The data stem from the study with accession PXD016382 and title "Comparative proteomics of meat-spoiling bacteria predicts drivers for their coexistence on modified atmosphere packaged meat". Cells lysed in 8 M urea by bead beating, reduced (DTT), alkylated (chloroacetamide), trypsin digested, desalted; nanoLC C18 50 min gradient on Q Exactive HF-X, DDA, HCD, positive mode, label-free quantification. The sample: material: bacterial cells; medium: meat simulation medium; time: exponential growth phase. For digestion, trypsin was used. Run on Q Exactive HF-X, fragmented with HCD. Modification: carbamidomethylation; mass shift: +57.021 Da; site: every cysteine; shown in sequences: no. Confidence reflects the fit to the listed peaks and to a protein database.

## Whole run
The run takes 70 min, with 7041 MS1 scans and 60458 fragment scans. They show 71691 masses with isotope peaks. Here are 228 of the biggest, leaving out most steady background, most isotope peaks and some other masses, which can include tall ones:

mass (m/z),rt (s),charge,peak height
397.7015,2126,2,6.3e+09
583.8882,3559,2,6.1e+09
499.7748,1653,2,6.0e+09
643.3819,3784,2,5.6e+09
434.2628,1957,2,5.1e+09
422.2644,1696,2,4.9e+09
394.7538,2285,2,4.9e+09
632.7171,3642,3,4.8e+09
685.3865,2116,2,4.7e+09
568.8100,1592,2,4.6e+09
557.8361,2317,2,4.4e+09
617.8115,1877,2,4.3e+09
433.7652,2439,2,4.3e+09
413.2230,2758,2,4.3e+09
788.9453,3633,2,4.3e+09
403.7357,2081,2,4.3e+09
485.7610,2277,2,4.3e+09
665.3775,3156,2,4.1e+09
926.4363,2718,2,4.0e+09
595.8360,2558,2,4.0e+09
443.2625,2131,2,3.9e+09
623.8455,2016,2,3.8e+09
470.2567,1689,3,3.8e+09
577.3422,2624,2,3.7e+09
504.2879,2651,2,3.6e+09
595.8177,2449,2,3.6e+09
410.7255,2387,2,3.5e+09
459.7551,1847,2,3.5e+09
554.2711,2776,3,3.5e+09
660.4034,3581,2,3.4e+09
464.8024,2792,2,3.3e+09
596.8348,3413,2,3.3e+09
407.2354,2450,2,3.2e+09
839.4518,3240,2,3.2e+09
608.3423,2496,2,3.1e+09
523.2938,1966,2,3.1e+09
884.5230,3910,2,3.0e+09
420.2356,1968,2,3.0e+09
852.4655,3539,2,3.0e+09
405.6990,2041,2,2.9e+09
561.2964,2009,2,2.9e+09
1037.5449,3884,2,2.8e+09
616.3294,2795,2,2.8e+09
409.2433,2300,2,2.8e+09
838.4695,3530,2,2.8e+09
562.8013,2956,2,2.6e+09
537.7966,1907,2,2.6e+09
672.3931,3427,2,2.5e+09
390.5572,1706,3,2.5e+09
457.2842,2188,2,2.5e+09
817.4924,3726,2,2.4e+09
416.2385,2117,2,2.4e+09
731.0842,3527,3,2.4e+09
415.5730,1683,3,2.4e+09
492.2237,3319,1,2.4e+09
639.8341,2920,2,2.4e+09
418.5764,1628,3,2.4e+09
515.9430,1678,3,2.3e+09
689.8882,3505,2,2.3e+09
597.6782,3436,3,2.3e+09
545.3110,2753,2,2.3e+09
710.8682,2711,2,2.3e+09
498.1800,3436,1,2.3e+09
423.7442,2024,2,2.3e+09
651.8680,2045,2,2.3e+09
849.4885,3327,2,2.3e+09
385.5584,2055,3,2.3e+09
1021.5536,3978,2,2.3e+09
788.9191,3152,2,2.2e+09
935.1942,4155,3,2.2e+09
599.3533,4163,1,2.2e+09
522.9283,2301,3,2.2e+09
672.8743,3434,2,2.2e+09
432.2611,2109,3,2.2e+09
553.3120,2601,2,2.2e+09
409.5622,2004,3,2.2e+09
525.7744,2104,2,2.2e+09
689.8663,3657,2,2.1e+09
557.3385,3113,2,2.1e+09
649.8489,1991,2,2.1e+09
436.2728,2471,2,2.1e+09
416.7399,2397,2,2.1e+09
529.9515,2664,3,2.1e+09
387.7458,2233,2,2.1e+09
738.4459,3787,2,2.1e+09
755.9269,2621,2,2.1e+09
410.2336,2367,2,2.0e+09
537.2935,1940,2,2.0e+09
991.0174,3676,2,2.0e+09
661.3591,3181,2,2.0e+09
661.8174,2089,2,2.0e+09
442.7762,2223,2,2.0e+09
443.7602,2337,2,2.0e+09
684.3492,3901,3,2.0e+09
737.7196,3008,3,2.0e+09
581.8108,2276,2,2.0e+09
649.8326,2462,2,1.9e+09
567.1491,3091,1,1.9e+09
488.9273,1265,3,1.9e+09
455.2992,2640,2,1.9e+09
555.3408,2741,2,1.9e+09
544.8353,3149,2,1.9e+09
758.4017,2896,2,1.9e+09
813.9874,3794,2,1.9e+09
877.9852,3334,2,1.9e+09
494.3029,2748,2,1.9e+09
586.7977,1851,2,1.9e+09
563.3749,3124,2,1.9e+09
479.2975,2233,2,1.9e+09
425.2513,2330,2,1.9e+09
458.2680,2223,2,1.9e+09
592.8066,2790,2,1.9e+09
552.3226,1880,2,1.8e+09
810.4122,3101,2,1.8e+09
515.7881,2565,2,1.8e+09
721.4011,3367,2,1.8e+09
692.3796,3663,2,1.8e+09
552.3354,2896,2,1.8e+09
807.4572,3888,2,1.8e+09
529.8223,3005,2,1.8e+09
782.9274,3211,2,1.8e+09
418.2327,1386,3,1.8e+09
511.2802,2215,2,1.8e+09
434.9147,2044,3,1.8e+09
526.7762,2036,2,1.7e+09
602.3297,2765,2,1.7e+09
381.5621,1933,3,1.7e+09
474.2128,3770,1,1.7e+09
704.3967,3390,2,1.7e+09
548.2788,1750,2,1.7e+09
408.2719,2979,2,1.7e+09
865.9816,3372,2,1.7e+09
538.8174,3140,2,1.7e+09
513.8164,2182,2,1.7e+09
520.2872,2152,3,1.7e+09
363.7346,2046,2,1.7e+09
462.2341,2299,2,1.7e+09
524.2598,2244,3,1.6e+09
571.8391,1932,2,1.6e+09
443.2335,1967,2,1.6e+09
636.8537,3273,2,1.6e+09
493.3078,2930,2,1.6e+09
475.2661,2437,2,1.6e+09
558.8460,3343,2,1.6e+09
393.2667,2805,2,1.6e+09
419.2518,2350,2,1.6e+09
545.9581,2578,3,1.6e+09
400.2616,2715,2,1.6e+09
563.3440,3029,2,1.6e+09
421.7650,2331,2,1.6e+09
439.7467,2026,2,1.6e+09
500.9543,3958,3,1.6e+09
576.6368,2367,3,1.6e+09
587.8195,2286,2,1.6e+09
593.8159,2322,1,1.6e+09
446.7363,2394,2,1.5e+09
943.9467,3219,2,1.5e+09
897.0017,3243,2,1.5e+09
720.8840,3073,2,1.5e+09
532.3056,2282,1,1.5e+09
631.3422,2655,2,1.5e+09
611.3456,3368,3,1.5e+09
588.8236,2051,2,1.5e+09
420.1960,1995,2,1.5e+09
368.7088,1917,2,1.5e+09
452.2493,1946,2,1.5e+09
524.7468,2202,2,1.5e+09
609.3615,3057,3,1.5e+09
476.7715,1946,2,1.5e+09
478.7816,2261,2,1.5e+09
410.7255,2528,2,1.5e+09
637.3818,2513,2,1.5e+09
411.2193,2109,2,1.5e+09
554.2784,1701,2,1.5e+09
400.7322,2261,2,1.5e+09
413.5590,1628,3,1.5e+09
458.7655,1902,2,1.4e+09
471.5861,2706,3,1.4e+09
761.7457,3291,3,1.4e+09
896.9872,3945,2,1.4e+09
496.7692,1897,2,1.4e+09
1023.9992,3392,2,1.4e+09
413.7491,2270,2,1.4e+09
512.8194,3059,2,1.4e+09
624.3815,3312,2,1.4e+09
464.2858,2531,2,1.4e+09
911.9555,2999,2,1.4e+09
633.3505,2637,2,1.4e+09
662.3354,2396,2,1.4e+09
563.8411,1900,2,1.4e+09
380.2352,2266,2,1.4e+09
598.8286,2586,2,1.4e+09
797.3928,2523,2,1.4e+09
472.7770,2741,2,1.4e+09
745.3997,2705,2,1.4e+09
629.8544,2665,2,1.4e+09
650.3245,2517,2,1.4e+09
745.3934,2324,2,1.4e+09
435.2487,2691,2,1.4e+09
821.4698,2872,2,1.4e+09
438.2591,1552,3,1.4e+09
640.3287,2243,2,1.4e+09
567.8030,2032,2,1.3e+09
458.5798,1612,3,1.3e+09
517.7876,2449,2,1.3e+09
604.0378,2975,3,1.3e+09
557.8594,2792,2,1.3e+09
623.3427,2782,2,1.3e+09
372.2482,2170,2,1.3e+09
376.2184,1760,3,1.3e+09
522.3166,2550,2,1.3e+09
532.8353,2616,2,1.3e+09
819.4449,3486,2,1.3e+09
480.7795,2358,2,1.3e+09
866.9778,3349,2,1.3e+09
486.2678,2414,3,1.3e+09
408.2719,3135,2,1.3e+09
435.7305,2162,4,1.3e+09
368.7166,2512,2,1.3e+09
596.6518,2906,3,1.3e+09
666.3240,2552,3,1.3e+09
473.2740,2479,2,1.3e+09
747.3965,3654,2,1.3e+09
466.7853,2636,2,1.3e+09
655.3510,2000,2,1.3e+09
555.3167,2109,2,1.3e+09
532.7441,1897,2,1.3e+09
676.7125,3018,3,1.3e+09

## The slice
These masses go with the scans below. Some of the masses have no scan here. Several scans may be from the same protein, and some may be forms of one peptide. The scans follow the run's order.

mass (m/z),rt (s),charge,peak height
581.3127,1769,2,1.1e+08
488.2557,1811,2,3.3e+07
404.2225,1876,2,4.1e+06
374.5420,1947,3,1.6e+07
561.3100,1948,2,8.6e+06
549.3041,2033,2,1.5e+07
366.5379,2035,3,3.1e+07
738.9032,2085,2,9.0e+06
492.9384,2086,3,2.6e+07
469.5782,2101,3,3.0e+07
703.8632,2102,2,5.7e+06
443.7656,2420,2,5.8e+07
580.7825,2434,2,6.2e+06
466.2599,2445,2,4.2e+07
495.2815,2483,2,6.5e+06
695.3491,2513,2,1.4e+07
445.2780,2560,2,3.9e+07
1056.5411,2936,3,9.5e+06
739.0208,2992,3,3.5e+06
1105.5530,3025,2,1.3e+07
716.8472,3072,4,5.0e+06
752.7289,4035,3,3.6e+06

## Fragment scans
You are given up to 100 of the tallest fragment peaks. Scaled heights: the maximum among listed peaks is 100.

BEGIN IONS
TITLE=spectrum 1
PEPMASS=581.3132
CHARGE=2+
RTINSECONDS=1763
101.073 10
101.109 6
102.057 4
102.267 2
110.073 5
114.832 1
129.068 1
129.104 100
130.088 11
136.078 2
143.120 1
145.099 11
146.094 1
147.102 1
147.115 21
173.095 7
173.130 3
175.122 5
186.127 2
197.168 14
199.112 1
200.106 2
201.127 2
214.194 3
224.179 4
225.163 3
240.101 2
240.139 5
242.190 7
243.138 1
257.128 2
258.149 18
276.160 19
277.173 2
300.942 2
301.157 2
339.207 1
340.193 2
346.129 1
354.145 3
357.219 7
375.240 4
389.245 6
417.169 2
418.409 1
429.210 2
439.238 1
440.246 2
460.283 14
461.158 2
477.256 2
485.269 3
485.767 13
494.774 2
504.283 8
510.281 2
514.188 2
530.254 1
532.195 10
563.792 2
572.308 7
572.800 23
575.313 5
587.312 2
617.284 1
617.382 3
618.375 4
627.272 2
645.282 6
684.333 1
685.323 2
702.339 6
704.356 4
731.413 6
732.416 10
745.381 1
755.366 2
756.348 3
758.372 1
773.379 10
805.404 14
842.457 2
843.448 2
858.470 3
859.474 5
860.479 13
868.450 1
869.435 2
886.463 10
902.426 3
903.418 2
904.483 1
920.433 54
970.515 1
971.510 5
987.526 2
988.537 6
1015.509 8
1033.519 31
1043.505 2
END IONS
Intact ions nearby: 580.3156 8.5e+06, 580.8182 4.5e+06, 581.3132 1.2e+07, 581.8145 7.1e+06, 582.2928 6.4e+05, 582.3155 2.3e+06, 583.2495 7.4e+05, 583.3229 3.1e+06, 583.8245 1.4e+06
Best candidate: KIDTEDAIEK
Confidence in the match: 99%
Annotation:
| m/z | ion |
|---|---|
| 101.11 | a1 |
| 102.06 | imm(E) |
| 129.10 | y1-H2O |
| 130.09 | y1-NH3 |
| 147.12 | y1 |
| 214.19 | a2 |
| 224.18 | b2-H2O |
| 225.16 | b2-NH3 |
| 242.19 | b2 |
| 243.14 | int. IE |
| 258.15 | y2-H2O |
| 276.16 | y2 |
| 339.21 | b3-H2O |
| 340.19 | b3-NH3 |
| 346.13 | int. DTE |
| 357.22 | b3 |
| 389.25 | y3 |
| 417.17 | int. TEDA |
| 460.28 | y4 |
| 461.16 | int. DTED |
| 572.31 | precursor-H2O++ |
| 572.80 | precursor-NH3++ |
| 575.31 | y5 |
| 587.31 | b5 |
| 684.33 | b6-H2O |
| 702.34 | b6 |
| 704.36 | y6 |
| 745.38 | a7 |
| 755.37 | b7-H2O |
| 756.35 | b7-NH3 |
| 773.38 | b7 |
| 805.40 | y7 |
| 858.47 | a8 |
| 868.45 | b8-H2O |
| 869.44 | b8-NH3 |
| 886.46 | b8 |
| 902.43 | y8-H2O |
| 920.43 | y8 |
| 1015.51 | b9 |
| 1033.52 | y9 |
Likely also present: TAQQNIEVTR/2 at m/z 580.32, with b2 173.10, y1 175.12, b3 301.16, y3 375.24, y4 504.28, y6 731.41, y7 859.47

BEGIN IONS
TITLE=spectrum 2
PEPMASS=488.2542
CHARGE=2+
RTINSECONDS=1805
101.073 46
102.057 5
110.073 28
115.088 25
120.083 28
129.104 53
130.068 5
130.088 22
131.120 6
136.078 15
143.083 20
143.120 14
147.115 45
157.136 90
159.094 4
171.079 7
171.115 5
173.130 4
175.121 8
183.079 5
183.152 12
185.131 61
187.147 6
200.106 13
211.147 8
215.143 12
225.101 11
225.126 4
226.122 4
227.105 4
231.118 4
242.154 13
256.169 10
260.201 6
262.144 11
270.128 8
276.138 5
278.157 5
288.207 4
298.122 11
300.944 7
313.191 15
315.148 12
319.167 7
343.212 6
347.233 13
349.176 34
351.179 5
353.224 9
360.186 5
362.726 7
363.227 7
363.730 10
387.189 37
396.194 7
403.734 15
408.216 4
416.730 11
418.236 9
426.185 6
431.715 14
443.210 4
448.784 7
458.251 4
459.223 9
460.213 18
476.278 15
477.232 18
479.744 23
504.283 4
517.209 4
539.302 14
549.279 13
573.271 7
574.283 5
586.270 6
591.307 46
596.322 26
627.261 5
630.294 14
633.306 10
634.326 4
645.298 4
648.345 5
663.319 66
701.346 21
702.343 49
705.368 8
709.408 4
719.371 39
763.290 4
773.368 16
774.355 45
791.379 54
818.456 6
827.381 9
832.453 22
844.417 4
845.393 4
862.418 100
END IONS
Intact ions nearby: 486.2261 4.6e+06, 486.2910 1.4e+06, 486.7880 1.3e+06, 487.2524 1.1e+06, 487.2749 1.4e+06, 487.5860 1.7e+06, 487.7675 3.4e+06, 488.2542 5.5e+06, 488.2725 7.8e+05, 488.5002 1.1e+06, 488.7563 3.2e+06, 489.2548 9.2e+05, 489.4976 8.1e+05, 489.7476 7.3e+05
Best candidate: IAQWQSDK
Confidence in the match: 99%
Annotation:
| m/z | ion |
|---|---|
| 101.07 | imm(Q) |
| 129.10 | y1-H2O |
| 130.09 | y1-NH3 |
| 147.12 | y1 |
| 157.14 | a2 |
| 159.09 | imm(W) |
| 185.13 | b2 |
| 200.11 | int. AQ |
| 262.14 | y2 |
| 313.19 | b3 |
| 315.15 | int. QW |
| 349.18 | y3 |
| 387.19 | y6-H2O++ |
| 396.19 | y6++ |
| 431.72 | y7++ |
| 443.21 | int. QWQ |
| 459.22 | y4-H2O |
| 460.21 | y4-NH3 |
| 477.23 | y4 |
| 479.74 | precursor-NH3++ |
| 517.21 | int. WQSD |
| 663.32 | y5 |
| 773.37 | y6-H2O |
| 774.36 | y6-NH3 |
| 791.38 | y6 |
| 845.39 | y7-NH3 |
| 862.42 | y7 |

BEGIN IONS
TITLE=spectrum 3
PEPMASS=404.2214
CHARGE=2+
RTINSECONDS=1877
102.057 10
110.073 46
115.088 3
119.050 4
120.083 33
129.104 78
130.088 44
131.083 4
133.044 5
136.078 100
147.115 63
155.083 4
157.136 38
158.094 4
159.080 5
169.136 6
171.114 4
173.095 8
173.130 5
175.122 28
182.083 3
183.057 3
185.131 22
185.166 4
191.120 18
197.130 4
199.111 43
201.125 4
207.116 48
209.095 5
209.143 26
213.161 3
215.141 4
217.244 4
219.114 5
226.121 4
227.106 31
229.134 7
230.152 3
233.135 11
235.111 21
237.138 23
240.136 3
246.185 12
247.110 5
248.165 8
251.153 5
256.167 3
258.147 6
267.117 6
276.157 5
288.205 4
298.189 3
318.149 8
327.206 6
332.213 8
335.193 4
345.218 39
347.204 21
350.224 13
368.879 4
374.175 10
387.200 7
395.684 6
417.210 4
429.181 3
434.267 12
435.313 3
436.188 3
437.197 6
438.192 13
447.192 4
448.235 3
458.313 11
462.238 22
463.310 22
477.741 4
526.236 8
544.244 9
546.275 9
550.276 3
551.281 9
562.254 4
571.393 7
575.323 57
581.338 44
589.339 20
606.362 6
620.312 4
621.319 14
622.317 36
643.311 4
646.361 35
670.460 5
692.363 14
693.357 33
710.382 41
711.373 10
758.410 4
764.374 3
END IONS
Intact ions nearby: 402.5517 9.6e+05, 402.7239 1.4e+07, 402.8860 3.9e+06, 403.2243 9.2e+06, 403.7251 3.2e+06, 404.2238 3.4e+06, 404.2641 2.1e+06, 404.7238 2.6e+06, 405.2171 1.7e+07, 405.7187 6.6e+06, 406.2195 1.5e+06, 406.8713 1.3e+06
Best candidate: PEFSTVK
Confidence in the match: 95%
Annotation:
| m/z | ion |
|---|---|
| 102.06 | imm(E) |
| 120.08 | imm(F) |
| 129.10 | y1-H2O |
| 130.09 | y1-NH3 |
| 147.12 | y1 |
| 199.11 | a2 |
| 209.10 | b2-H2O |
| 227.11 | b2 |
| 246.19 | y2 |
| 374.18 | b3 |
| 434.27 | y4 |
| 544.24 | b5-H2O |
| 562.25 | b5 |
| 581.34 | y5 |
| 643.31 | b6-H2O |
| 693.36 | y6-NH3 |
| 710.38 | y6 |

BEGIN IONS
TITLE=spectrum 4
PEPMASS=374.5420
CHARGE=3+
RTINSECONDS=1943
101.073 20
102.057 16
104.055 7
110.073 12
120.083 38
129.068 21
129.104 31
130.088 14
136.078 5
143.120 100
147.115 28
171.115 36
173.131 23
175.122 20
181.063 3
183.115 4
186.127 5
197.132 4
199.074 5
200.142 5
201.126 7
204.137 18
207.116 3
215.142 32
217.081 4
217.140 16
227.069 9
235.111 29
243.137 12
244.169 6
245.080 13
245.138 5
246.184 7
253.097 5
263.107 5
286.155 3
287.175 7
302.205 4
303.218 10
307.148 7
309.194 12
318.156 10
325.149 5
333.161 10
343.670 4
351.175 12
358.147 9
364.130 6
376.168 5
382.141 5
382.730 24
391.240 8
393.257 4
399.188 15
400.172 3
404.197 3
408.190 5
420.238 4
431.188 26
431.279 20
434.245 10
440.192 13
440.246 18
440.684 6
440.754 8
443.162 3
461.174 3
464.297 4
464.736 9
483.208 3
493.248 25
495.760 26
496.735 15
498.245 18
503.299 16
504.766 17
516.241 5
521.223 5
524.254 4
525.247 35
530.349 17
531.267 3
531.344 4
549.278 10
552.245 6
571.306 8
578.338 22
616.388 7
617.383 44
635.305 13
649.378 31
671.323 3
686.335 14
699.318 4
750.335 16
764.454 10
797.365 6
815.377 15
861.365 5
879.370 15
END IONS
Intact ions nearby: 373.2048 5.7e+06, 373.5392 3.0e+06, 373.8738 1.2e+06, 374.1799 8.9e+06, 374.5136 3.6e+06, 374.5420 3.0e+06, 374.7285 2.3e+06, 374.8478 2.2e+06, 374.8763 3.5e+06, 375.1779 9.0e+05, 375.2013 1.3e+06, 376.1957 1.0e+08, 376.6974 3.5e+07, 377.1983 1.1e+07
Best candidate: LEDFSVQKR
Confidence in the match: 99%
Annotation:
| m/z | ion |
|---|---|
| 101.07 | imm(Q) |
| 102.06 | imm(E) |
| 120.08 | imm(F) |
| 175.12 | y1 |
| 215.14 | a2 |
| 243.14 | b2 |
| 303.22 | y2 |
| 309.19 | y5++ |
| 382.73 | y6++ |
| 431.28 | y3 |
| 440.25 | y7++ |
| 495.76 | y8-H2O++ |
| 504.77 | y8++ |
| 530.35 | y4 |
| 617.38 | y5 |
| 764.45 | y6 |
Likely also present: AGLEDHFM(+15.99)GK/3 at m/z 374.18, with b2 129.07, y1 147.12, y2 204.14, y3 351.18, y4 498.25, y5 635.31, y6 750.34

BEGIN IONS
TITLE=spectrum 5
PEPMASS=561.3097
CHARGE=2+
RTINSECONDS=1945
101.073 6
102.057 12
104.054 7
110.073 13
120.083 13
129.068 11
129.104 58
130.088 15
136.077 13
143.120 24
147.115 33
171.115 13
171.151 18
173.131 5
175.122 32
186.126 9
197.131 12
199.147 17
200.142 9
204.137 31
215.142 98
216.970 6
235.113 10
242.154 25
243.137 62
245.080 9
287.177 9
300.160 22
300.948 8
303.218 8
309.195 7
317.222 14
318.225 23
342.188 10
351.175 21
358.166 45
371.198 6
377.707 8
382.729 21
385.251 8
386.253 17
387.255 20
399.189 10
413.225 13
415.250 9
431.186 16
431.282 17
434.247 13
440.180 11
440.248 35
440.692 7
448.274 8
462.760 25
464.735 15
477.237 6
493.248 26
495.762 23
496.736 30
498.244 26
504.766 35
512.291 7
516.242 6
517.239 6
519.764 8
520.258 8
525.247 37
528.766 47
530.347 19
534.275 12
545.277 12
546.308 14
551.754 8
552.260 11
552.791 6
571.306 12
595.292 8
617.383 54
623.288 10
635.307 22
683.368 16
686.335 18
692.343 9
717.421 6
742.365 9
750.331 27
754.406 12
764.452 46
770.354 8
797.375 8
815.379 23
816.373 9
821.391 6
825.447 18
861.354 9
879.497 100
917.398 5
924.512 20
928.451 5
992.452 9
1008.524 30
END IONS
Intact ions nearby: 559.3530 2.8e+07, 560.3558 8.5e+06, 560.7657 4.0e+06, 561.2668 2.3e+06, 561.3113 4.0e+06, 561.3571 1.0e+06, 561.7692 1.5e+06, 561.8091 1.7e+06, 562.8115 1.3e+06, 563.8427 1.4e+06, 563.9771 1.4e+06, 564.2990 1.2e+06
Same neutral mass as scan 4, in a different charge state and at about the same time. Recurring here: that scan's y3, y4, y5, y5++, y6, y6++, y7++ and y8++.
Best candidate: LEDFSVQKR
Confidence in the match: 99%
Annotation:
| m/z | ion |
|---|---|
| 101.07 | imm(Q) |
| 102.06 | imm(E) |
| 120.08 | imm(F) |
| 175.12 | y1 |
| 215.14 | a2 |
| 243.14 | b2 |
| 303.22 | y2 |
| 309.20 | y5++ |
| 358.17 | b3 |
| 382.73 | y6++ |
| 431.28 | y3 |
| 440.25 | y7++ |
| 495.76 | y8-H2O++ |
| 504.77 | y8++ |
| 530.35 | y4 |
| 552.79 | precursor-NH3++ |
| 617.38 | y5 |
| 764.45 | y6 |
| 1008.52 | y8 |
Likely also present: AGLEDHFM(+15.99)GK/2 at m/z 560.77, with b2 129.07, y1 147.12, y2 204.14, b3 242.15, y3 351.18, b4 371.20, y4 498.24, b6 623.29, y5 635.31, y6 750.33, b7 770.35, b8 917.40

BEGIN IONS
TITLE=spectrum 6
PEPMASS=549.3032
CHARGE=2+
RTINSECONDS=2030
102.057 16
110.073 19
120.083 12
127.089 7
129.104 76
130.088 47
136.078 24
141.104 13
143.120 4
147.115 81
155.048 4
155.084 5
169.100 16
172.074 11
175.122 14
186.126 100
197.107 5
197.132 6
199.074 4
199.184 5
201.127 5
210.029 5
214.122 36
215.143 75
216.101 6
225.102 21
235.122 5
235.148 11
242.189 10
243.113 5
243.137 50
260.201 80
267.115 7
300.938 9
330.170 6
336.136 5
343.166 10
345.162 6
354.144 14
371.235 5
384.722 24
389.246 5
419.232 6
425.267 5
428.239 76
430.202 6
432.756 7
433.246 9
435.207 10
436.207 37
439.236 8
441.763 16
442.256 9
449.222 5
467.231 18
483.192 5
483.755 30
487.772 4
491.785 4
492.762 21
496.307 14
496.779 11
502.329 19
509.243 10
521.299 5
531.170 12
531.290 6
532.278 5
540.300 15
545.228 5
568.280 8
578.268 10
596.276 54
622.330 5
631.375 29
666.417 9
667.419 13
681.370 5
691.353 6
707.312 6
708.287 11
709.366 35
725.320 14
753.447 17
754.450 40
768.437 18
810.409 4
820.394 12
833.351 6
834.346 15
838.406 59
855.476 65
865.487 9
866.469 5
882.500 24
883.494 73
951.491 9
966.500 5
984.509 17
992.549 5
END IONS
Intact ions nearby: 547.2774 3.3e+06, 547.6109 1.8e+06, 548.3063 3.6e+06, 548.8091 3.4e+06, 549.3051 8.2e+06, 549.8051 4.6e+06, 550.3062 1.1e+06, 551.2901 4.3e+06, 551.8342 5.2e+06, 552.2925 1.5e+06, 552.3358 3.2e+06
Best candidate: LESHELEIK
Confidence in the match: 99%
Annotation:
| m/z | ion |
|---|---|
| 102.06 | imm(E) |
| 110.07 | imm(H) |
| 129.10 | y1-H2O |
| 130.09 | y1-NH3 |
| 147.12 | y1 |
| 197.11 | int. SH-CO |
| 215.14 | a2 |
| 225.10 | int. SH |
| 242.19 | y2-H2O |
| 243.14 | b2 |
| 260.20 | y2 |
| 267.12 | int. HE |
| 330.17 | b3 |
| 336.14 | int. ESH-H2O |
| 354.14 | int. ESH |
| 371.24 | y3-H2O |
| 384.72 | y6++ |
| 389.25 | y3 |
| 419.23 | y7-H2O++ |
| 428.24 | y7++ |
| 439.24 | a4 |
| 449.22 | b4-H2O |
| 467.23 | b4 |
| 483.19 | int. ESHE |
| 483.76 | y8-H2O++ |
| 492.76 | y8++ |
| 502.33 | y4 |
| 509.24 | int. HELE |
| 540.30 | precursor-H2O++ |
| 568.28 | a5 |
| 578.27 | b5-H2O |
| 596.28 | b5 |
| 631.38 | y5 |
| 681.37 | a6 |
| 691.35 | b6-H2O |
| 709.37 | b6 |
| 768.44 | y6 |
| 810.41 | a7 |
| 820.39 | b7-H2O |
| 838.41 | b7 |
| 855.48 | y7 |
| 951.49 | b8 |
| 966.50 | y8-H2O |
| 984.51 | y8 |
Likely also present: NVESGIAHIR/2 at m/z 548.31, with y1 175.12, b2 214.12, b3 343.17, y3 425.27, b4 430.20, y4 496.31, y6 666.42, y7 753.45

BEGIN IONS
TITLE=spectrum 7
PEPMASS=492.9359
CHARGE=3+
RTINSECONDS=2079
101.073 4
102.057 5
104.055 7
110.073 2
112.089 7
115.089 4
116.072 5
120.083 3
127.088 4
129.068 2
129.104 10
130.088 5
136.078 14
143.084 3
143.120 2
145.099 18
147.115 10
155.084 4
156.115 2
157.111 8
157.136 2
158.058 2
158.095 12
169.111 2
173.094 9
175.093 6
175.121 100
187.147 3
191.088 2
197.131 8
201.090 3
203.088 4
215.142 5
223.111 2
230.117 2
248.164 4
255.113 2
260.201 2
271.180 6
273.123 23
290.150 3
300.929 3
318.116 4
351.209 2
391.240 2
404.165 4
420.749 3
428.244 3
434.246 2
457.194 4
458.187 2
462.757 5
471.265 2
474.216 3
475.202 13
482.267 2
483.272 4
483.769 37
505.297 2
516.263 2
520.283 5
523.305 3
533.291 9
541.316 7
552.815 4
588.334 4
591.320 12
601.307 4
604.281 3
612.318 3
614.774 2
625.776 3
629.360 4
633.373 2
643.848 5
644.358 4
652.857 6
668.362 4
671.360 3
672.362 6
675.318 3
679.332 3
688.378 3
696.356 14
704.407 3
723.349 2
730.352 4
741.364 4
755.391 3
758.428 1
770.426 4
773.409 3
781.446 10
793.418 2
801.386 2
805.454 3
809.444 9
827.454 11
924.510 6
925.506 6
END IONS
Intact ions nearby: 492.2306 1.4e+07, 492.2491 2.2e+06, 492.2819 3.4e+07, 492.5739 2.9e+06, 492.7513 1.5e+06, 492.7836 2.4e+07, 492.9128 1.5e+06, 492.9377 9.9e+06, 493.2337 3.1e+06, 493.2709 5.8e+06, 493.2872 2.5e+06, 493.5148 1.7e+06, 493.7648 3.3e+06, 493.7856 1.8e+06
Best candidate: TAEASQQKLEMIK
Confidence in the match: 90%
Annotation:
| m/z | ion |
|---|---|
| 101.07 | imm(Q) |
| 102.06 | imm(E) |
| 104.06 | imm(M) |
| 129.10 | y1-H2O |
| 130.09 | y1-NH3 |
| 145.10 | a2 |
| 147.12 | y1 |
| 155.08 | b2-H2O |
| 173.09 | b2 |
| 260.20 | y2 |
| 391.24 | y3 |
| 520.28 | y4 |
| 552.82 | y9++ |
| 588.33 | y10++ |
| 633.37 | y5 |
| 643.85 | y11-H2O++ |
| 652.86 | y11++ |
| 688.38 | y12++ |
Likely also present: RGVGYYLR/2 at m/z 492.28, with y1 175.12, b5 533.29, y5 671.36, b6 696.36, y6 770.43, b7 809.44, y7 827.45

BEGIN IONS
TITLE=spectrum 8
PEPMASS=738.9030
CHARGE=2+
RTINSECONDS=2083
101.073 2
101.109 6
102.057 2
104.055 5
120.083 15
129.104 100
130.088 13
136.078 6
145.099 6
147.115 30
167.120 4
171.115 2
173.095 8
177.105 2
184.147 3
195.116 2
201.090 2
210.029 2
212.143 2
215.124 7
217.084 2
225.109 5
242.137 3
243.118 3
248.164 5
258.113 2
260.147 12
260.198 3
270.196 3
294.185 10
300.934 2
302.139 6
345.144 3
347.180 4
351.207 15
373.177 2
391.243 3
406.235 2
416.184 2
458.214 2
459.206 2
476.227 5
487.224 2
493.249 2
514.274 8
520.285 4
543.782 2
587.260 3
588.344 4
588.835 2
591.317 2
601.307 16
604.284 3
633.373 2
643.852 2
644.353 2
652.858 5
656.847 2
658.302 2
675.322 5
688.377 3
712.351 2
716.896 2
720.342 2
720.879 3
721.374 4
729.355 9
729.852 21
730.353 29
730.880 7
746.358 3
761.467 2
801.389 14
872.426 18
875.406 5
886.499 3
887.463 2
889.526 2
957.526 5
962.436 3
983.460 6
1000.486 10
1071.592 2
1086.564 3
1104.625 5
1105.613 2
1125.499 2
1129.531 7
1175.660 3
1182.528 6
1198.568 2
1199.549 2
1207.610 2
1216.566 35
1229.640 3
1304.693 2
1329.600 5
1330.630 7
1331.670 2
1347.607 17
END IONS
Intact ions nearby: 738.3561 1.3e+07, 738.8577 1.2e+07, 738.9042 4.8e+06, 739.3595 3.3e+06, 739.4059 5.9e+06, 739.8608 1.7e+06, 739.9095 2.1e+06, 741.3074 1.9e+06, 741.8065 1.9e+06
Same neutral mass as scan 7, in a different charge state and at about the same time. Shared peaks include that scan's b2, y1, y2, y3, y4, y5, y11++ and y12++.
Best candidate: TAEASQQKLEMIK
Confidence in the match: 99%
Annotation:
| m/z | ion |
|---|---|
| 101.07 | imm(Q) |
| 101.11 | imm(K) |
| 102.06 | imm(E) |
| 104.06 | imm(M) |
| 129.10 | y1-H2O |
| 130.09 | y1-NH3 |
| 145.10 | a2 |
| 147.12 | y1 |
| 173.10 | b2 |
| 260.20 | y2 |
| 302.14 | b3 |
| 373.18 | b4 |
| 391.24 | y3 |
| 520.29 | y4 |
| 543.78 | b10++ |
| 633.37 | y5 |
| 643.85 | y11-H2O++ |
| 644.35 | y11-H2O++ 13C |
| 652.86 | y11++ |
| 656.85 | b12-H2O++ |
| 688.38 | y12++ |
| 761.47 | y6 |
| 889.53 | y7 |
| 1086.56 | b10 |
| 1104.63 | y9 |
| 1175.66 | y10 |
| 1304.69 | y11 |

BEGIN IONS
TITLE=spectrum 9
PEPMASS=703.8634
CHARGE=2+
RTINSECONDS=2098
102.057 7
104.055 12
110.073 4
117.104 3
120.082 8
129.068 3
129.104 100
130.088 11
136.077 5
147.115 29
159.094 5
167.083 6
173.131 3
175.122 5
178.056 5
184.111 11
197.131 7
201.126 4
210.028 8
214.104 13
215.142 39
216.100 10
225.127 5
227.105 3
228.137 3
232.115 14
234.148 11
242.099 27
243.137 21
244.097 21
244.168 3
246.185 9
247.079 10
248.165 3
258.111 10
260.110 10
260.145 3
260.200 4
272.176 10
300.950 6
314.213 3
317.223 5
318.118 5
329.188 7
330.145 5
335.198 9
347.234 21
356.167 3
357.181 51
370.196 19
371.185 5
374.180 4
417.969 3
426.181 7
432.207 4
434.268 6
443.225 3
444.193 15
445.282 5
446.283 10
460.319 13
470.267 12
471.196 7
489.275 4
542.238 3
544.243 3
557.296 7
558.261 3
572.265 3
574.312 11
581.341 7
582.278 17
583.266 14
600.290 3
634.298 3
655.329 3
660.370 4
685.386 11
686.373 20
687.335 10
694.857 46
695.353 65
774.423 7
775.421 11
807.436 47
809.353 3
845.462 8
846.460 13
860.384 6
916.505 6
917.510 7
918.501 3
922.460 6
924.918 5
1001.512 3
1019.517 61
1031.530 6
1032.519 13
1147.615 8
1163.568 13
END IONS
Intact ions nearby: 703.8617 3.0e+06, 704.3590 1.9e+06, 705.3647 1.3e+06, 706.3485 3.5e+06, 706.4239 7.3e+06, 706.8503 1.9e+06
Against scan 3, the neutral mass is about 599.28 Da heavier. Shared peaks include scan 3's y1, y2, y4 and y5.
Best candidate: QMKPDPEFSTVK
Confidence in the match: 99%
Annotation:
| m/z | ion |
|---|---|
| 102.06 | imm(E) |
| 104.06 | imm(M) |
| 120.08 | imm(F) |
| 129.10 | y1-H2O |
| 130.09 | y1-NH3 |
| 147.12 | y1 |
| 232.12 | a2 |
| 242.10 | b2-H2O |
| 246.19 | y2 |
| 260.11 | b2 |
| 347.23 | y3 |
| 370.20 | b3-H2O |
| 434.27 | y4 |
| 572.27 | b10-H2O++ |
| 574.31 | y10++ |
| 581.34 | y5 |
| 582.28 | b5-H2O |
| 583.27 | b5-NH3 |
| 600.29 | b5 |
| 694.86 | precursor-H2O++ |
| 695.35 | precursor-NH3++ |
| 807.44 | y7 |
| 922.46 | y8 |
| 1001.51 | y9-H2O |
| 1019.52 | y9 |
| 1147.62 | y10 |
Likely also present: EIMDAANNTGAAVK/2 at m/z 702.85, with b2 243.14, y3 317.22, b3 374.18, y5 445.28, y8 774.42, y9 845.46, y11 1031.53

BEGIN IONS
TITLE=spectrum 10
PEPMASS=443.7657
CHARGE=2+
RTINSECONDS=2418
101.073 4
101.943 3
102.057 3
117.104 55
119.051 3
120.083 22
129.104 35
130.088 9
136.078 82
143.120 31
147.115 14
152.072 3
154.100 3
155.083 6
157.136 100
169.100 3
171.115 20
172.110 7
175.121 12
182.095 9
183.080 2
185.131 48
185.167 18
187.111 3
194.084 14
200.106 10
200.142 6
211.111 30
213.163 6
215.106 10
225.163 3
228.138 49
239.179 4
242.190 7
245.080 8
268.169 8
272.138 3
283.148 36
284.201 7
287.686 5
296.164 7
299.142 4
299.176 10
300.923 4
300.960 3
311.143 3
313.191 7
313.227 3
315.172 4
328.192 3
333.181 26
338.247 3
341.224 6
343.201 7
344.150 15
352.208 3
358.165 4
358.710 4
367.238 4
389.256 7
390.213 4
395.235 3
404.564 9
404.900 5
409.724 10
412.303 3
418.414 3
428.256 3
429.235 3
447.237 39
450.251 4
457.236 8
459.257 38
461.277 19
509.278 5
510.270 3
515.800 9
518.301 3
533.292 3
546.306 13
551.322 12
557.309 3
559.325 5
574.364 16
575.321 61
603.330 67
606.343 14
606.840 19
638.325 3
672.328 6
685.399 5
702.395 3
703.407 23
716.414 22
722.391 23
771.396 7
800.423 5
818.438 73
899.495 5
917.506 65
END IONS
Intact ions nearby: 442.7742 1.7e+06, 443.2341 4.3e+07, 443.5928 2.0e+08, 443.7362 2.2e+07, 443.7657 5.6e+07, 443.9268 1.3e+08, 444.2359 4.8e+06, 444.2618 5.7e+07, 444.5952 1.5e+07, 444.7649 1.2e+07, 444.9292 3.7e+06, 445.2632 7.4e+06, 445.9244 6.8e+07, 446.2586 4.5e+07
Best candidate: GLLGVGTNR
Confidence in the match: 99%
Annotation:
| m/z | ion |
|---|---|
| 143.12 | a2 |
| 171.12 | b2 |
| 175.12 | y1 |
| 272.14 | y2-NH3 |
| 284.20 | b3 |
| 313.23 | a4 |
| 341.22 | b4 |
| 358.71 | y7++ |
| 390.21 | y3 |
| 447.24 | y4 |
| 546.31 | y5 |
| 603.33 | y6 |
| 716.41 | y7 |
Likely also present: VQAIVDELKGEK/3 at m/z 443.59, with y1 147.12, b2 228.14, b3 299.18, y3 333.18, y4 461.28, y5 574.36, y6 703.41, y7 818.44, y8 917.51

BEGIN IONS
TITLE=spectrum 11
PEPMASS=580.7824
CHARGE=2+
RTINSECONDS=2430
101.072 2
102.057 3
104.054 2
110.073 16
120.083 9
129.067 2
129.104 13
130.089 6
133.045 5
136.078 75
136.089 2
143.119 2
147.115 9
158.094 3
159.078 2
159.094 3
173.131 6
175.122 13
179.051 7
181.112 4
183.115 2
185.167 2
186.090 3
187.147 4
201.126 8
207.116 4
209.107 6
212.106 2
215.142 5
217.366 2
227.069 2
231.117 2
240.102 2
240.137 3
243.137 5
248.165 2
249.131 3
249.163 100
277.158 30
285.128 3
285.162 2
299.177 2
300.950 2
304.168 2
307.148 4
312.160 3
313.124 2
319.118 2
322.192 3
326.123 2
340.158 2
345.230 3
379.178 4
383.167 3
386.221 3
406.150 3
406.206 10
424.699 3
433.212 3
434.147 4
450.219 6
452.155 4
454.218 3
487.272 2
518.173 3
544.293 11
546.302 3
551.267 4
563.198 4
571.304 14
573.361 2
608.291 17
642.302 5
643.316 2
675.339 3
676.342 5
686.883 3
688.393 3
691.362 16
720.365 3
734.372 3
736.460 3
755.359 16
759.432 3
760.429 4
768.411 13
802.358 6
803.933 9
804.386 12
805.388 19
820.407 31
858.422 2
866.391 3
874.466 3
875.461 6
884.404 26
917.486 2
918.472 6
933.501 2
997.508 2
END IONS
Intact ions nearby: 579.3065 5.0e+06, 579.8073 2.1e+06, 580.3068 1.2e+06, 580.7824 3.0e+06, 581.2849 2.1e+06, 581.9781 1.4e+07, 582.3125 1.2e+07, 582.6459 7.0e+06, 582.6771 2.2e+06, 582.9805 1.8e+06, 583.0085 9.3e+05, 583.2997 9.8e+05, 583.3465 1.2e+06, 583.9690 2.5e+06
Best candidate: YIEFGTAGM(+15.99)R
Confidence in the match: 99%
Annotation:
| m/z | ion |
|---|---|
| 101.07 | int. AG-CO |
| 102.06 | imm(E) |
| 104.05 | imm(M) |
| 120.08 | imm(F) |
| 129.07 | int. AG |
| 136.08 | imm(Y) |
| 158.09 | y1-NH3 |
| 159.08 | int. GT |
| 175.12 | y1 |
| 215.14 | int. IE-CO |
| 243.14 | int. IE |
| 249.16 | a2 |
| 277.16 | b2 |
| 379.18 | y3 |
| 386.22 | y4-CH4SO |
| 406.21 | b3 |
| 450.22 | y4 |
| 487.27 | y5-CH4SO |
| 544.29 | y6-CH4SO |
| 551.27 | y5 |
| 608.29 | y6 |
| 691.36 | y7-CH4SO |
| 755.36 | y7 |
| 820.41 | y8-CH4SO |
| 866.39 | y8-H2O |
| 884.40 | y8 |

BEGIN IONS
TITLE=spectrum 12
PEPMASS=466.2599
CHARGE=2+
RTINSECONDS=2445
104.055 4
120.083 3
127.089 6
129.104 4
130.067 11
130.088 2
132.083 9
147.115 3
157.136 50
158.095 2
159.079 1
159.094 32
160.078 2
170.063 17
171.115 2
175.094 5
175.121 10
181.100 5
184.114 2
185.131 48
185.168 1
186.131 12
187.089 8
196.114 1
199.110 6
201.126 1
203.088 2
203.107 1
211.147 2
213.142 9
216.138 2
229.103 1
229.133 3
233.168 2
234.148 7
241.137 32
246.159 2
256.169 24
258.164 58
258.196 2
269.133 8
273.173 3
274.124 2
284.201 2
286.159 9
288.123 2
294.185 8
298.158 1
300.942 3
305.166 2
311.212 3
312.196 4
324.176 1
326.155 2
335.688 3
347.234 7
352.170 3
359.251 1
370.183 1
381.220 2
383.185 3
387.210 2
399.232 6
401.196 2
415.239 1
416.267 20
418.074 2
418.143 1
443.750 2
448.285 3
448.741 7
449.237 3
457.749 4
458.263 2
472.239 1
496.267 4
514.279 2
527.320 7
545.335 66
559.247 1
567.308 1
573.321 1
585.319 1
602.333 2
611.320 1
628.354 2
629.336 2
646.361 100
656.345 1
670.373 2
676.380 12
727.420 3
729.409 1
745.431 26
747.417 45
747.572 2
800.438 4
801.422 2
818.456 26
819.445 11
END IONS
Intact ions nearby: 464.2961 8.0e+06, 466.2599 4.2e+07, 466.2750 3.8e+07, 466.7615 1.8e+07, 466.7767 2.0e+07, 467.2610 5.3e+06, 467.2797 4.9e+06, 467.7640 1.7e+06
Best candidate: WVTEGLAR
Confidence in the match: 99%
Annotation:
| m/z | ion |
|---|---|
| 158.10 | y1-NH3 |
| 159.09 | imm(W) |
| 175.12 | y1 |
| 229.13 | y2-NH3 |
| 246.16 | y2 |
| 258.16 | a2 |
| 286.16 | b2 |
| 288.12 | int. TEG |
| 387.21 | b3 |
| 416.27 | y4 |
| 457.75 | precursor-NH3++ |
| 628.35 | y6-H2O |
| 629.34 | y6-NH3 |
| 646.36 | y6 |
| 727.42 | y7-H2O |
| 745.43 | y7 |
Likely also present: LAAMPTISK/2 at m/z 466.28, with y1 147.12, b2 185.13, y2 234.15, b3 256.17, y3 347.23, y4 448.29, y5 545.34, b6 585.32, y6 676.38, y7 747.42, y8 818.46

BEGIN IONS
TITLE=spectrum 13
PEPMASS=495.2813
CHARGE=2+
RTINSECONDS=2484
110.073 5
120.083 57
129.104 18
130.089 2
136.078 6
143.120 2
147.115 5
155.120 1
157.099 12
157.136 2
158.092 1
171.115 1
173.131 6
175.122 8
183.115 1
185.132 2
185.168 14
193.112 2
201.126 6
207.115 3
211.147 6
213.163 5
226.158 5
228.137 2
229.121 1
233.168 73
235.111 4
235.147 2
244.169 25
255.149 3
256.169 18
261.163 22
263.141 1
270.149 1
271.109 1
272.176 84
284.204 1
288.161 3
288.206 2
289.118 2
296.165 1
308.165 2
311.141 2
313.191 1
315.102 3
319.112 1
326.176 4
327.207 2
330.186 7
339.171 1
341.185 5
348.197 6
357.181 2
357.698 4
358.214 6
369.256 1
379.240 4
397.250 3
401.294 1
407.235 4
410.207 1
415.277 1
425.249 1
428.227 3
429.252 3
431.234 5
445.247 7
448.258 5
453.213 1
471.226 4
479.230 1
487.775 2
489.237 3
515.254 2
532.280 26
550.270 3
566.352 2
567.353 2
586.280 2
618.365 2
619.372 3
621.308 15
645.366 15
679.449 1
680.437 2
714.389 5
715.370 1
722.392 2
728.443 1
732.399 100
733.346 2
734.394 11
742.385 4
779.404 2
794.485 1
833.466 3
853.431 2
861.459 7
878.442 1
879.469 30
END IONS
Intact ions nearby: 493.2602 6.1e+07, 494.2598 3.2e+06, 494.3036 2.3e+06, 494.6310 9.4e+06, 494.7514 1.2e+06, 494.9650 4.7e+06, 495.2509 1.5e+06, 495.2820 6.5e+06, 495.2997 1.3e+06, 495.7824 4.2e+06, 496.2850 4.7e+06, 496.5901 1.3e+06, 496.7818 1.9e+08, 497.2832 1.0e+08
Best candidate: GVVIAYDPR
Confidence in the match: 99%
Annotation:
| m/z | ion |
|---|---|
| 129.10 | a2 |
| 136.08 | imm(Y) |
| 157.10 | b2 |
| 158.09 | y1-NH3 |
| 175.12 | y1 |
| 255.15 | y2-NH3 |
| 256.17 | b3 |
| 272.18 | y2 |
| 284.20 | int. VIA |
| 348.20 | int. IAY |
| 369.26 | b4 |
| 550.27 | y4 |
| 621.31 | y5 |
| 734.39 | y6 |
| 833.47 | y7 |

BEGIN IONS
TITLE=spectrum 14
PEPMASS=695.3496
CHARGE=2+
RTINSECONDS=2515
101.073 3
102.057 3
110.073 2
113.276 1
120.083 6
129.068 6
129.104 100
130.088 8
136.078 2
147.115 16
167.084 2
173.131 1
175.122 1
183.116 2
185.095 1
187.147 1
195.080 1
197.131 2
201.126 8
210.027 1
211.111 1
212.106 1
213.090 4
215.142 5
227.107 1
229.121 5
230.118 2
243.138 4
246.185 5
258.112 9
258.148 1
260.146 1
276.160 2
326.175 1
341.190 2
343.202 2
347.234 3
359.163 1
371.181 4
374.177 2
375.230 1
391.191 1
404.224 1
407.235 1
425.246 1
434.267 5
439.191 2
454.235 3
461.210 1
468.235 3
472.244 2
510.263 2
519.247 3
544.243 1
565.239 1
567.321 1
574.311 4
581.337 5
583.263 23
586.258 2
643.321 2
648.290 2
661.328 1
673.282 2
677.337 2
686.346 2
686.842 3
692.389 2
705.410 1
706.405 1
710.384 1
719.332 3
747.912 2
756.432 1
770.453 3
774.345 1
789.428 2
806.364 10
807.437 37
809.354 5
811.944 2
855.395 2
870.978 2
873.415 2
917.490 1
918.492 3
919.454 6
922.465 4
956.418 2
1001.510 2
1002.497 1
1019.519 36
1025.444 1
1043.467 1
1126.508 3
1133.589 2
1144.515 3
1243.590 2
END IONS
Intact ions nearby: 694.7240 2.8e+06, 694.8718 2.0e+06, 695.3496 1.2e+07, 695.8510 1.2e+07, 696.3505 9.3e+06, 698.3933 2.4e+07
Compared with scan 9, this peptide measures about 17.03 Da lighter. Shared peaks include scan 9's y2, y3, y4, y5, y7, y8, y9 and y10++. Moved by the same mass: scan 9's b5 to 583.26.
Best candidate: (-17.03)-QMKPDPEFSTVK
Confidence in the match: 99%
Annotation:
| m/z | ion |
|---|---|
| 101.07 | imm(Q) |
| 102.06 | imm(E) |
| 120.08 | imm(F) |
| 129.10 | y1-H2O |
| 130.09 | y1-NH3 |
| 147.12 | y1 |
| 173.13 | int. TV-CO |
| 183.12 | int. TV-H2O |
| 185.10 | int. PD-CO |
| 201.13 | int. TV |
| 213.09 | int. PD |
| 227.11 | int. PE |
| 246.19 | y2 |
| 260.15 | int. MK |
| 341.19 | int. KPD |
| 347.23 | y3 |
| 371.18 | b3 |
| 374.18 | int. PEF |
| 404.22 | y7++ |
| 434.27 | y4 |
| 439.19 | int. PDPE |
| 461.21 | int. PEFS |
| 468.24 | b4 |
| 510.26 | y9++ |
| 574.31 | y10++ |
| 581.34 | y5 |
| 583.26 | b5 |
| 586.26 | int. PDPEF |
| 661.33 | int. PEFSTV |
| 686.35 | precursor-H2O++ |
| 686.84 | precursor-NH3++ |
| 710.38 | y6 |
| 789.43 | y7-H2O |
| 807.44 | y7 |
| 809.35 | b7 |
| 922.47 | y8 |
| 1001.51 | y9-H2O |
| 1002.50 | y9-NH3 |
| 1019.52 | y9 |
| 1043.47 | b9 |
| 1126.51 | b10-H2O |
| 1144.52 | b10 |
| 1243.59 | b11 |
Likely also present: GAEITISAEGADEK/2 at m/z 695.85, with b2 129.07, b3 258.11, y2 276.16, y3 391.19, b5 472.24, y5 519.25, y6 648.29, y7 719.33, y8 806.36, y9 919.45, y11 1133.59

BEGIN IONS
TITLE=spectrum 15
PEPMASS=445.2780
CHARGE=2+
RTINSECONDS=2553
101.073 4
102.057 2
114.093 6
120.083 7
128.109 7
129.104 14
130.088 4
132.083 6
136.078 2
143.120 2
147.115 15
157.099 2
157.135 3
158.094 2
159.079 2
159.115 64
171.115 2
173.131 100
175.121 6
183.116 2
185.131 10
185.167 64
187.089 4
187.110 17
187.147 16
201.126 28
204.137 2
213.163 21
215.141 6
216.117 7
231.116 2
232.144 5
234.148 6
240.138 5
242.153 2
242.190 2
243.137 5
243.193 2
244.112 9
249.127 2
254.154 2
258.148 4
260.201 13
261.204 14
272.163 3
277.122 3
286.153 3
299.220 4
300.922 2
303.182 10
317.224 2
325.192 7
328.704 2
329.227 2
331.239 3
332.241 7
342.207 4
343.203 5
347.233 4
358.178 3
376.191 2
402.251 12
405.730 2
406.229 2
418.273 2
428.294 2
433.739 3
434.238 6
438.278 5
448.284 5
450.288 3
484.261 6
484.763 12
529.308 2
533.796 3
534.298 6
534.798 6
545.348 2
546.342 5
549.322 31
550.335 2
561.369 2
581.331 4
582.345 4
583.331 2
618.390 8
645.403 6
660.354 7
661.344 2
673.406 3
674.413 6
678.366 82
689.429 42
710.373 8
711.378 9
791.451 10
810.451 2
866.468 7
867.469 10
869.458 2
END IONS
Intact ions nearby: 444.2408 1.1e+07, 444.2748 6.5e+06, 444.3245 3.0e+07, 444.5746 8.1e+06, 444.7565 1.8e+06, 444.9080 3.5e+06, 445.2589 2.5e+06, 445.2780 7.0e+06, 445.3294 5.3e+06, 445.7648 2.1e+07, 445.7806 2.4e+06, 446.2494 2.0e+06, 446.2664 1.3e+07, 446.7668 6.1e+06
Best candidate: SIAGLTISK
Confidence in the match: 99%
Annotation:
| m/z | ion |
|---|---|
| 129.10 | y1-H2O |
| 130.09 | y1-NH3 |
| 147.12 | y1 |
| 173.13 | a2 |
| 183.12 | b2-H2O |
| 201.13 | b2 |
| 234.15 | y2 |
| 242.15 | int. IAG |
| 254.15 | b3-H2O |
| 272.16 | b3 |
| 343.20 | int. AGLT |
| 347.23 | y3 |
| 448.28 | y4 |
| 561.37 | y5 |
| 618.39 | y6 |
| 689.43 | y7 |
Likely also present: VIEFVAGR/2 at m/z 445.76, with y1 175.12, b2 213.16, y2 232.14, y3 303.18, b3 342.21, y4 402.25, y5 549.32, y6 678.37, y7 791.45

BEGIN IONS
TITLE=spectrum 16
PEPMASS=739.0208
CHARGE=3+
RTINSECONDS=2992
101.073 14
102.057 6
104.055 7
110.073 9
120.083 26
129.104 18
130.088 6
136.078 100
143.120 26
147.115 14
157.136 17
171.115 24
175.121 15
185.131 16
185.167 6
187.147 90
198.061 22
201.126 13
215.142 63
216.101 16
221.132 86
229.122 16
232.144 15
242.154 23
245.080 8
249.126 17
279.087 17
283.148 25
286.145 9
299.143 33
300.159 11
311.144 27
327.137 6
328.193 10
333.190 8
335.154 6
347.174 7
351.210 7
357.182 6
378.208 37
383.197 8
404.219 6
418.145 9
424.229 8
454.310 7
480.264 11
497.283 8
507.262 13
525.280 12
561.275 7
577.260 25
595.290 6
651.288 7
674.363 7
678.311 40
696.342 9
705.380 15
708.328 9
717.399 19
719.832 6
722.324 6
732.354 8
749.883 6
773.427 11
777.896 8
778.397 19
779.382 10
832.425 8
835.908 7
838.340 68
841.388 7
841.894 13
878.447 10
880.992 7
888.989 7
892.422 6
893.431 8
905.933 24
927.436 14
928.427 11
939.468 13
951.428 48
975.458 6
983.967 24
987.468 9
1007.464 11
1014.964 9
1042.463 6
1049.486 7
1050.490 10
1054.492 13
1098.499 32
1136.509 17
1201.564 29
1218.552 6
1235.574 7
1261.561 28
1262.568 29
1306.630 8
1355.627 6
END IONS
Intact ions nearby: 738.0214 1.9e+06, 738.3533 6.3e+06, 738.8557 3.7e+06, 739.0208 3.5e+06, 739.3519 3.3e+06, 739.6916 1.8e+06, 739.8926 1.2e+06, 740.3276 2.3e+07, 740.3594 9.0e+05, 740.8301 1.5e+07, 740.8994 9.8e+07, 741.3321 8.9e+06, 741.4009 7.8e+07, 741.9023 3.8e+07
Best candidate: TFNGIMITASHNPSDYN(+0.98)GFK
Confidence in the match: 25%
Alternatives: TFNGIMITASHN(+0.98)PSDYNGFK, probability 20%
Annotation (first sequence):
| m/z | ion |
|---|---|
| 104.06 | imm(M) |
| 110.07 | imm(H) |
| 120.08 | imm(F) |
| 129.10 | y1-H2O |
| 130.09 | y1-NH3 |
| 136.08 | imm(Y) |
| 147.12 | y1 |
| 221.13 | a2 |
| 249.13 | b2 |
| 351.21 | y3 |
| 719.83 | y13++ |
| 841.89 | y15++ |
| 878.45 | b8 |
| 928.43 | y8 |
| 975.46 | y18-NH3++ |
| 983.97 | y18++ |
| 1042.46 | y9 |

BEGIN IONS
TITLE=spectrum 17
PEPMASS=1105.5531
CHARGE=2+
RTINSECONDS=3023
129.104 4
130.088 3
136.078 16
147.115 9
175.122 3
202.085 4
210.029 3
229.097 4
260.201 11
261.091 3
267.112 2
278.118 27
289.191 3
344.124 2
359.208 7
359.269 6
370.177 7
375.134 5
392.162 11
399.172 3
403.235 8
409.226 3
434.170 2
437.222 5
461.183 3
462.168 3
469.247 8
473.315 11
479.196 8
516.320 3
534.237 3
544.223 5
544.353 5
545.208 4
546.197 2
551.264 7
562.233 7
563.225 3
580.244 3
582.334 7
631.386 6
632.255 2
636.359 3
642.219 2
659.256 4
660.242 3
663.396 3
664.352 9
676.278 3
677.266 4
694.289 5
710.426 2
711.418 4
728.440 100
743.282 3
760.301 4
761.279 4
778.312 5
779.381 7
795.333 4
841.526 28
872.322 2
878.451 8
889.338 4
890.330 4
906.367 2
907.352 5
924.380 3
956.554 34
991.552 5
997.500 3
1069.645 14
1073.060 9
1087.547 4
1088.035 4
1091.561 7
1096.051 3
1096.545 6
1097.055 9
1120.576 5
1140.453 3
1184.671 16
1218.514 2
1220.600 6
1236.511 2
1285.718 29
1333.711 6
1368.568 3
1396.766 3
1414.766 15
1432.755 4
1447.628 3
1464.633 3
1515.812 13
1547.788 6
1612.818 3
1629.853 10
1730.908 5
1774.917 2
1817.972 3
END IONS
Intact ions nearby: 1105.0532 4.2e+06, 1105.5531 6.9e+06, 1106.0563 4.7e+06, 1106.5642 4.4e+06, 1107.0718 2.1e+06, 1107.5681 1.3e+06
Best candidate: YNNSTNTETDIDLPSANVLK via the M+1 peak
Confidence in the match: 99%
Annotation:
| m/z | ion |
|---|---|
| 129.10 | y1-H2O |
| 130.09 | y1-NH3 |
| 136.08 | imm(Y) |
| 147.12 | y1 |
| 202.09 | int. NS |
| 229.10 | int. NN |
| 260.20 | y2 |
| 261.09 | b2-NH3 |
| 278.12 | b2 |
| 359.27 | y3 |
| 370.18 | int. PSAN |
| 375.13 | b3-NH3 |
| 392.16 | b3 |
| 461.18 | b4-H2O |
| 462.17 | b4-NH3 |
| 469.25 | int. PSANV |
| 473.32 | y4 |
| 479.20 | b4 |
| 544.35 | y5 |
| 562.23 | b5-H2O |
| 580.24 | b5 |
| 582.33 | int. PSANVL |
| 631.39 | y6 |
| 676.28 | b6-H2O |
| 677.27 | b6-NH3 |
| 694.29 | b6 |
| 710.43 | y7-H2O |
| 711.42 | y7-NH3 |
| 728.44 | y7 |
| 778.31 | b7-NH3 |
| 795.33 | b7 |
| 841.53 | y8 |
| 906.37 | b8-H2O |
| 907.35 | b8-NH3 |
| 924.38 | b8 |
| 956.55 | y9 |
| 1069.65 | y10 |
| 1096.05 | precursor-H2O++ |
| 1096.55 | precursor-NH3++ |
| 1097.06 | precursor-NH3++ 13C |
| 1140.45 | b10 |
| 1184.67 | y11 |
| 1236.51 | b11-NH3 |
| 1285.72 | y12 |
| 1368.57 | b12 |
| 1414.77 | y13 |
| 1464.63 | b13-NH3 |
| 1515.81 | y14 |
| 1612.82 | y15-NH3 |
| 1629.85 | y15 |
| 1730.91 | y16 |

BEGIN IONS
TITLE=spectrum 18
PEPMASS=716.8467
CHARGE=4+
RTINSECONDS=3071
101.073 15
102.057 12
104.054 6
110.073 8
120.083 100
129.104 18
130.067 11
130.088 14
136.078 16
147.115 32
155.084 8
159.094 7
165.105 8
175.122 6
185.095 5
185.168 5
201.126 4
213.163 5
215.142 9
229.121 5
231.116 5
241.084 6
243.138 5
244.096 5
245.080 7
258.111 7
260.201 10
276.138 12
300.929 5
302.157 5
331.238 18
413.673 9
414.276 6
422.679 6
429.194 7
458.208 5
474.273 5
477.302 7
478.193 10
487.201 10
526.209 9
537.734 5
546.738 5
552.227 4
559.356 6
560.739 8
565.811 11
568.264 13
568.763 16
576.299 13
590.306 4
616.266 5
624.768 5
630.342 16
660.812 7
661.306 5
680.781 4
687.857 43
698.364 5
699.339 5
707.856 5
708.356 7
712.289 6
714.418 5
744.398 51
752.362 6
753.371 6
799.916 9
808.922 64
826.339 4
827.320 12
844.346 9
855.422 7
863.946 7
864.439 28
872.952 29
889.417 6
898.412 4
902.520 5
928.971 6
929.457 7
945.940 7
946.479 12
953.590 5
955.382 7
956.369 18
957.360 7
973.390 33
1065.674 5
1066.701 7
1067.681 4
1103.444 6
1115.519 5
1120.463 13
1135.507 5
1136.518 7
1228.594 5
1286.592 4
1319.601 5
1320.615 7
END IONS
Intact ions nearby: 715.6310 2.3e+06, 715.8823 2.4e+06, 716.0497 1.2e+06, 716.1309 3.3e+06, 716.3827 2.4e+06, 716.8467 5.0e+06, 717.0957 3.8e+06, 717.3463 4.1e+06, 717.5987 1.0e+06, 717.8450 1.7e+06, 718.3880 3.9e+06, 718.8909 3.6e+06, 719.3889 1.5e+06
Best candidate: QYHNWDEFQELDETNRAELDAIK
Confidence in the match: 99%
Annotation:
| m/z | ion |
|---|---|
| 101.07 | a1 |
| 102.06 | imm(E) |
| 110.07 | imm(H) |
| 120.08 | imm(F) |
| 129.10 | y1-H2O |
| 130.09 | y1-NH3 |
| 136.08 | imm(Y) |
| 147.12 | y1 |
| 159.09 | imm(W) |
| 201.13 | int. LD-CO |
| 215.14 | int. EL-CO |
| 229.12 | int. LD |
| 243.14 | int. EL |
| 245.08 | int. DE |
| 258.11 | int. QE |
| 260.20 | y2 |
| 276.14 | int. FQ |
| 331.24 | y3 |
| 413.67 | b6-H2O++ |
| 422.68 | b6++ |
| 429.19 | b3 |
| 478.19 | b7-H2O++ |
| 487.20 | b7++ |
| 526.21 | b4-NH3 |
| 552.23 | b8-NH3++ |
| 559.36 | y5 |
| 560.74 | b8++ |
| 624.77 | b9++ |
| 630.34 | y11++ |
| 680.78 | b10-NH3++ |
| 687.86 | y12++ |
| 712.29 | b5-NH3 |
| 744.40 | y13++ |
| 799.92 | y14-H2O++ |
| 808.92 | y14++ |
| 826.34 | b6-H2O |
| 827.32 | b6-NH3 |
| 844.35 | b6 |
| 863.95 | y15-H2O++ |
| 864.44 | y15-NH3++ |
| 872.95 | y15++ |
| 946.48 | y16++ |
| 955.38 | b7-H2O |
| 956.37 | b7-NH3 |
| 973.39 | b7 |
| 1103.44 | b8-NH3 |
| 1120.46 | b8 |

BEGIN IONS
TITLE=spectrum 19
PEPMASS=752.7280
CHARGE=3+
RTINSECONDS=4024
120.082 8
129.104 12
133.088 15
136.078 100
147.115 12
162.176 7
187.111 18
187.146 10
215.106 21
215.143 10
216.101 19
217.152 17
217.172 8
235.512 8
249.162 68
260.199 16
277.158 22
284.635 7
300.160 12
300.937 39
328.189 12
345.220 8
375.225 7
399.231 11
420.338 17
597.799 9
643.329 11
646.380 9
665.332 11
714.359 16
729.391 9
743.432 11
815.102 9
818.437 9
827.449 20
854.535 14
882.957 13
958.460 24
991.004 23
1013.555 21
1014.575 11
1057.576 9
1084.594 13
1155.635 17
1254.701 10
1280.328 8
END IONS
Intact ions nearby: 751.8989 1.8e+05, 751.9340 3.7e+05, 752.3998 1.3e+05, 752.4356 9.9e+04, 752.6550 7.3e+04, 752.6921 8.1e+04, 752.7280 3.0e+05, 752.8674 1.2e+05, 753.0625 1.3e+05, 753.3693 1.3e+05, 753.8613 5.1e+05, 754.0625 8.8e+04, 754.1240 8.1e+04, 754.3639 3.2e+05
Best candidate: YLSQEFAYVAASVLAMHDIK
Confidence in the match: 99%
Annotation:
| m/z | ion |
|---|---|
| 120.08 | imm(F) |
| 129.10 | y1-H2O |
| 136.08 | imm(Y) |
| 147.12 | y1 |
| 187.11 | int. SV |
| 216.10 | int. SQ |
| 249.16 | a2 |
| 260.20 | y2 |
| 277.16 | b2 |
| 375.23 | y3 |
| 643.33 | y5 |
| 714.36 | y6 |
| 818.44 | y15++ |
| 827.45 | y7 |
| 882.96 | y16++ |
| 1013.56 | y9 |
| 1084.59 | y10 |
| 1155.64 | y11 |
| 1254.70 | y12 |

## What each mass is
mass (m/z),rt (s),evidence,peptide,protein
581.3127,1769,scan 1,KIDTEDAIEK,Phosphoglucomutase (A0A1D2L4F6)
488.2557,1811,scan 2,IAQWQSDK,Phosphoglucomutase (A0A1D2L4F6)
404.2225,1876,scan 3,PEFSTVK,Phosphoglucomutase (A0A1D2L4F6)
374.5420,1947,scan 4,LEDFSVQKR,Phosphoglucomutase (A0A1D2L4F6)
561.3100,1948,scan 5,LEDFSVQKR,Phosphoglucomutase (A0A1D2L4F6)
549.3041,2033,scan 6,LESHELEIK,Phosphoglucomutase (A0A1D2L4F6)
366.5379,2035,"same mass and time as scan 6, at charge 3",LESHELEIK,Phosphoglucomutase (A0A1D2L4F6)
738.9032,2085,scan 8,TAEASQQKLEMIK,Phosphoglucomutase (A0A1D2L4F6)
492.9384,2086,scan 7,TAEASQQKLEMIK,Phosphoglucomutase (A0A1D2L4F6)
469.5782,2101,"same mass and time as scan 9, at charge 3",QMKPDPEFSTVK,Phosphoglucomutase (A0A1D2L4F6)
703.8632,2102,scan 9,QMKPDPEFSTVK,Phosphoglucomutase (A0A1D2L4F6)
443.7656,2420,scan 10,GLLGVGTNR,Phosphoglucomutase (A0A1D2L4F6)
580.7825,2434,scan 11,YIEFGTAGM(+15.99)R,Phosphoglucomutase (A0A1D2L4F6)
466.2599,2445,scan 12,WVTEGLAR,Phosphoglucomutase (A0A1D2L4F6)
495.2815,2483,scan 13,GVVIAYDPR,Phosphoglucomutase (A0A1D2L4F6)
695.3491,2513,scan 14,(-17.03)-QMKPDPEFSTVK,Phosphoglucomutase (A0A1D2L4F6)
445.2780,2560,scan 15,SIAGLTISK,Phosphoglucomutase (A0A1D2L4F6)
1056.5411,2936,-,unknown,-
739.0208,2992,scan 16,TFNGIMITASHNPSDYN(+0.98)GFK (only a guess),"Phosphoglucomutase (A0A1D2L4F6), if the peptide is right"
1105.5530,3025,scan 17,YNNSTNTETDIDLPSANVLK via the M+1 peak,Phosphoglucomutase (A0A1D2L4F6)
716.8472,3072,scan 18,QYHNWDEFQELDETNRAELDAIK,Phosphoglucomutase (A0A1D2L4F6)
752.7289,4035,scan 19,YLSQEFAYVAASVLAMHDIK,Phosphoglucomutase (A0A1D2L4F6)

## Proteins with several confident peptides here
- Scans 1, 2, 3, 4, 5, 6, 7, 8, 9, 10, 11, 12, 13, 14, 15, 17, 18 and 19: 15 peptides of Phosphoglucomutase (CNY62_01030, A0A1D2L4F6). These scans cover residues 6-28, 41-59, 67-74, 87-115, 180-198, 266-277, 390-397, 489-526 and 556-568 of its 576 residues. Scan 16 may belong here too.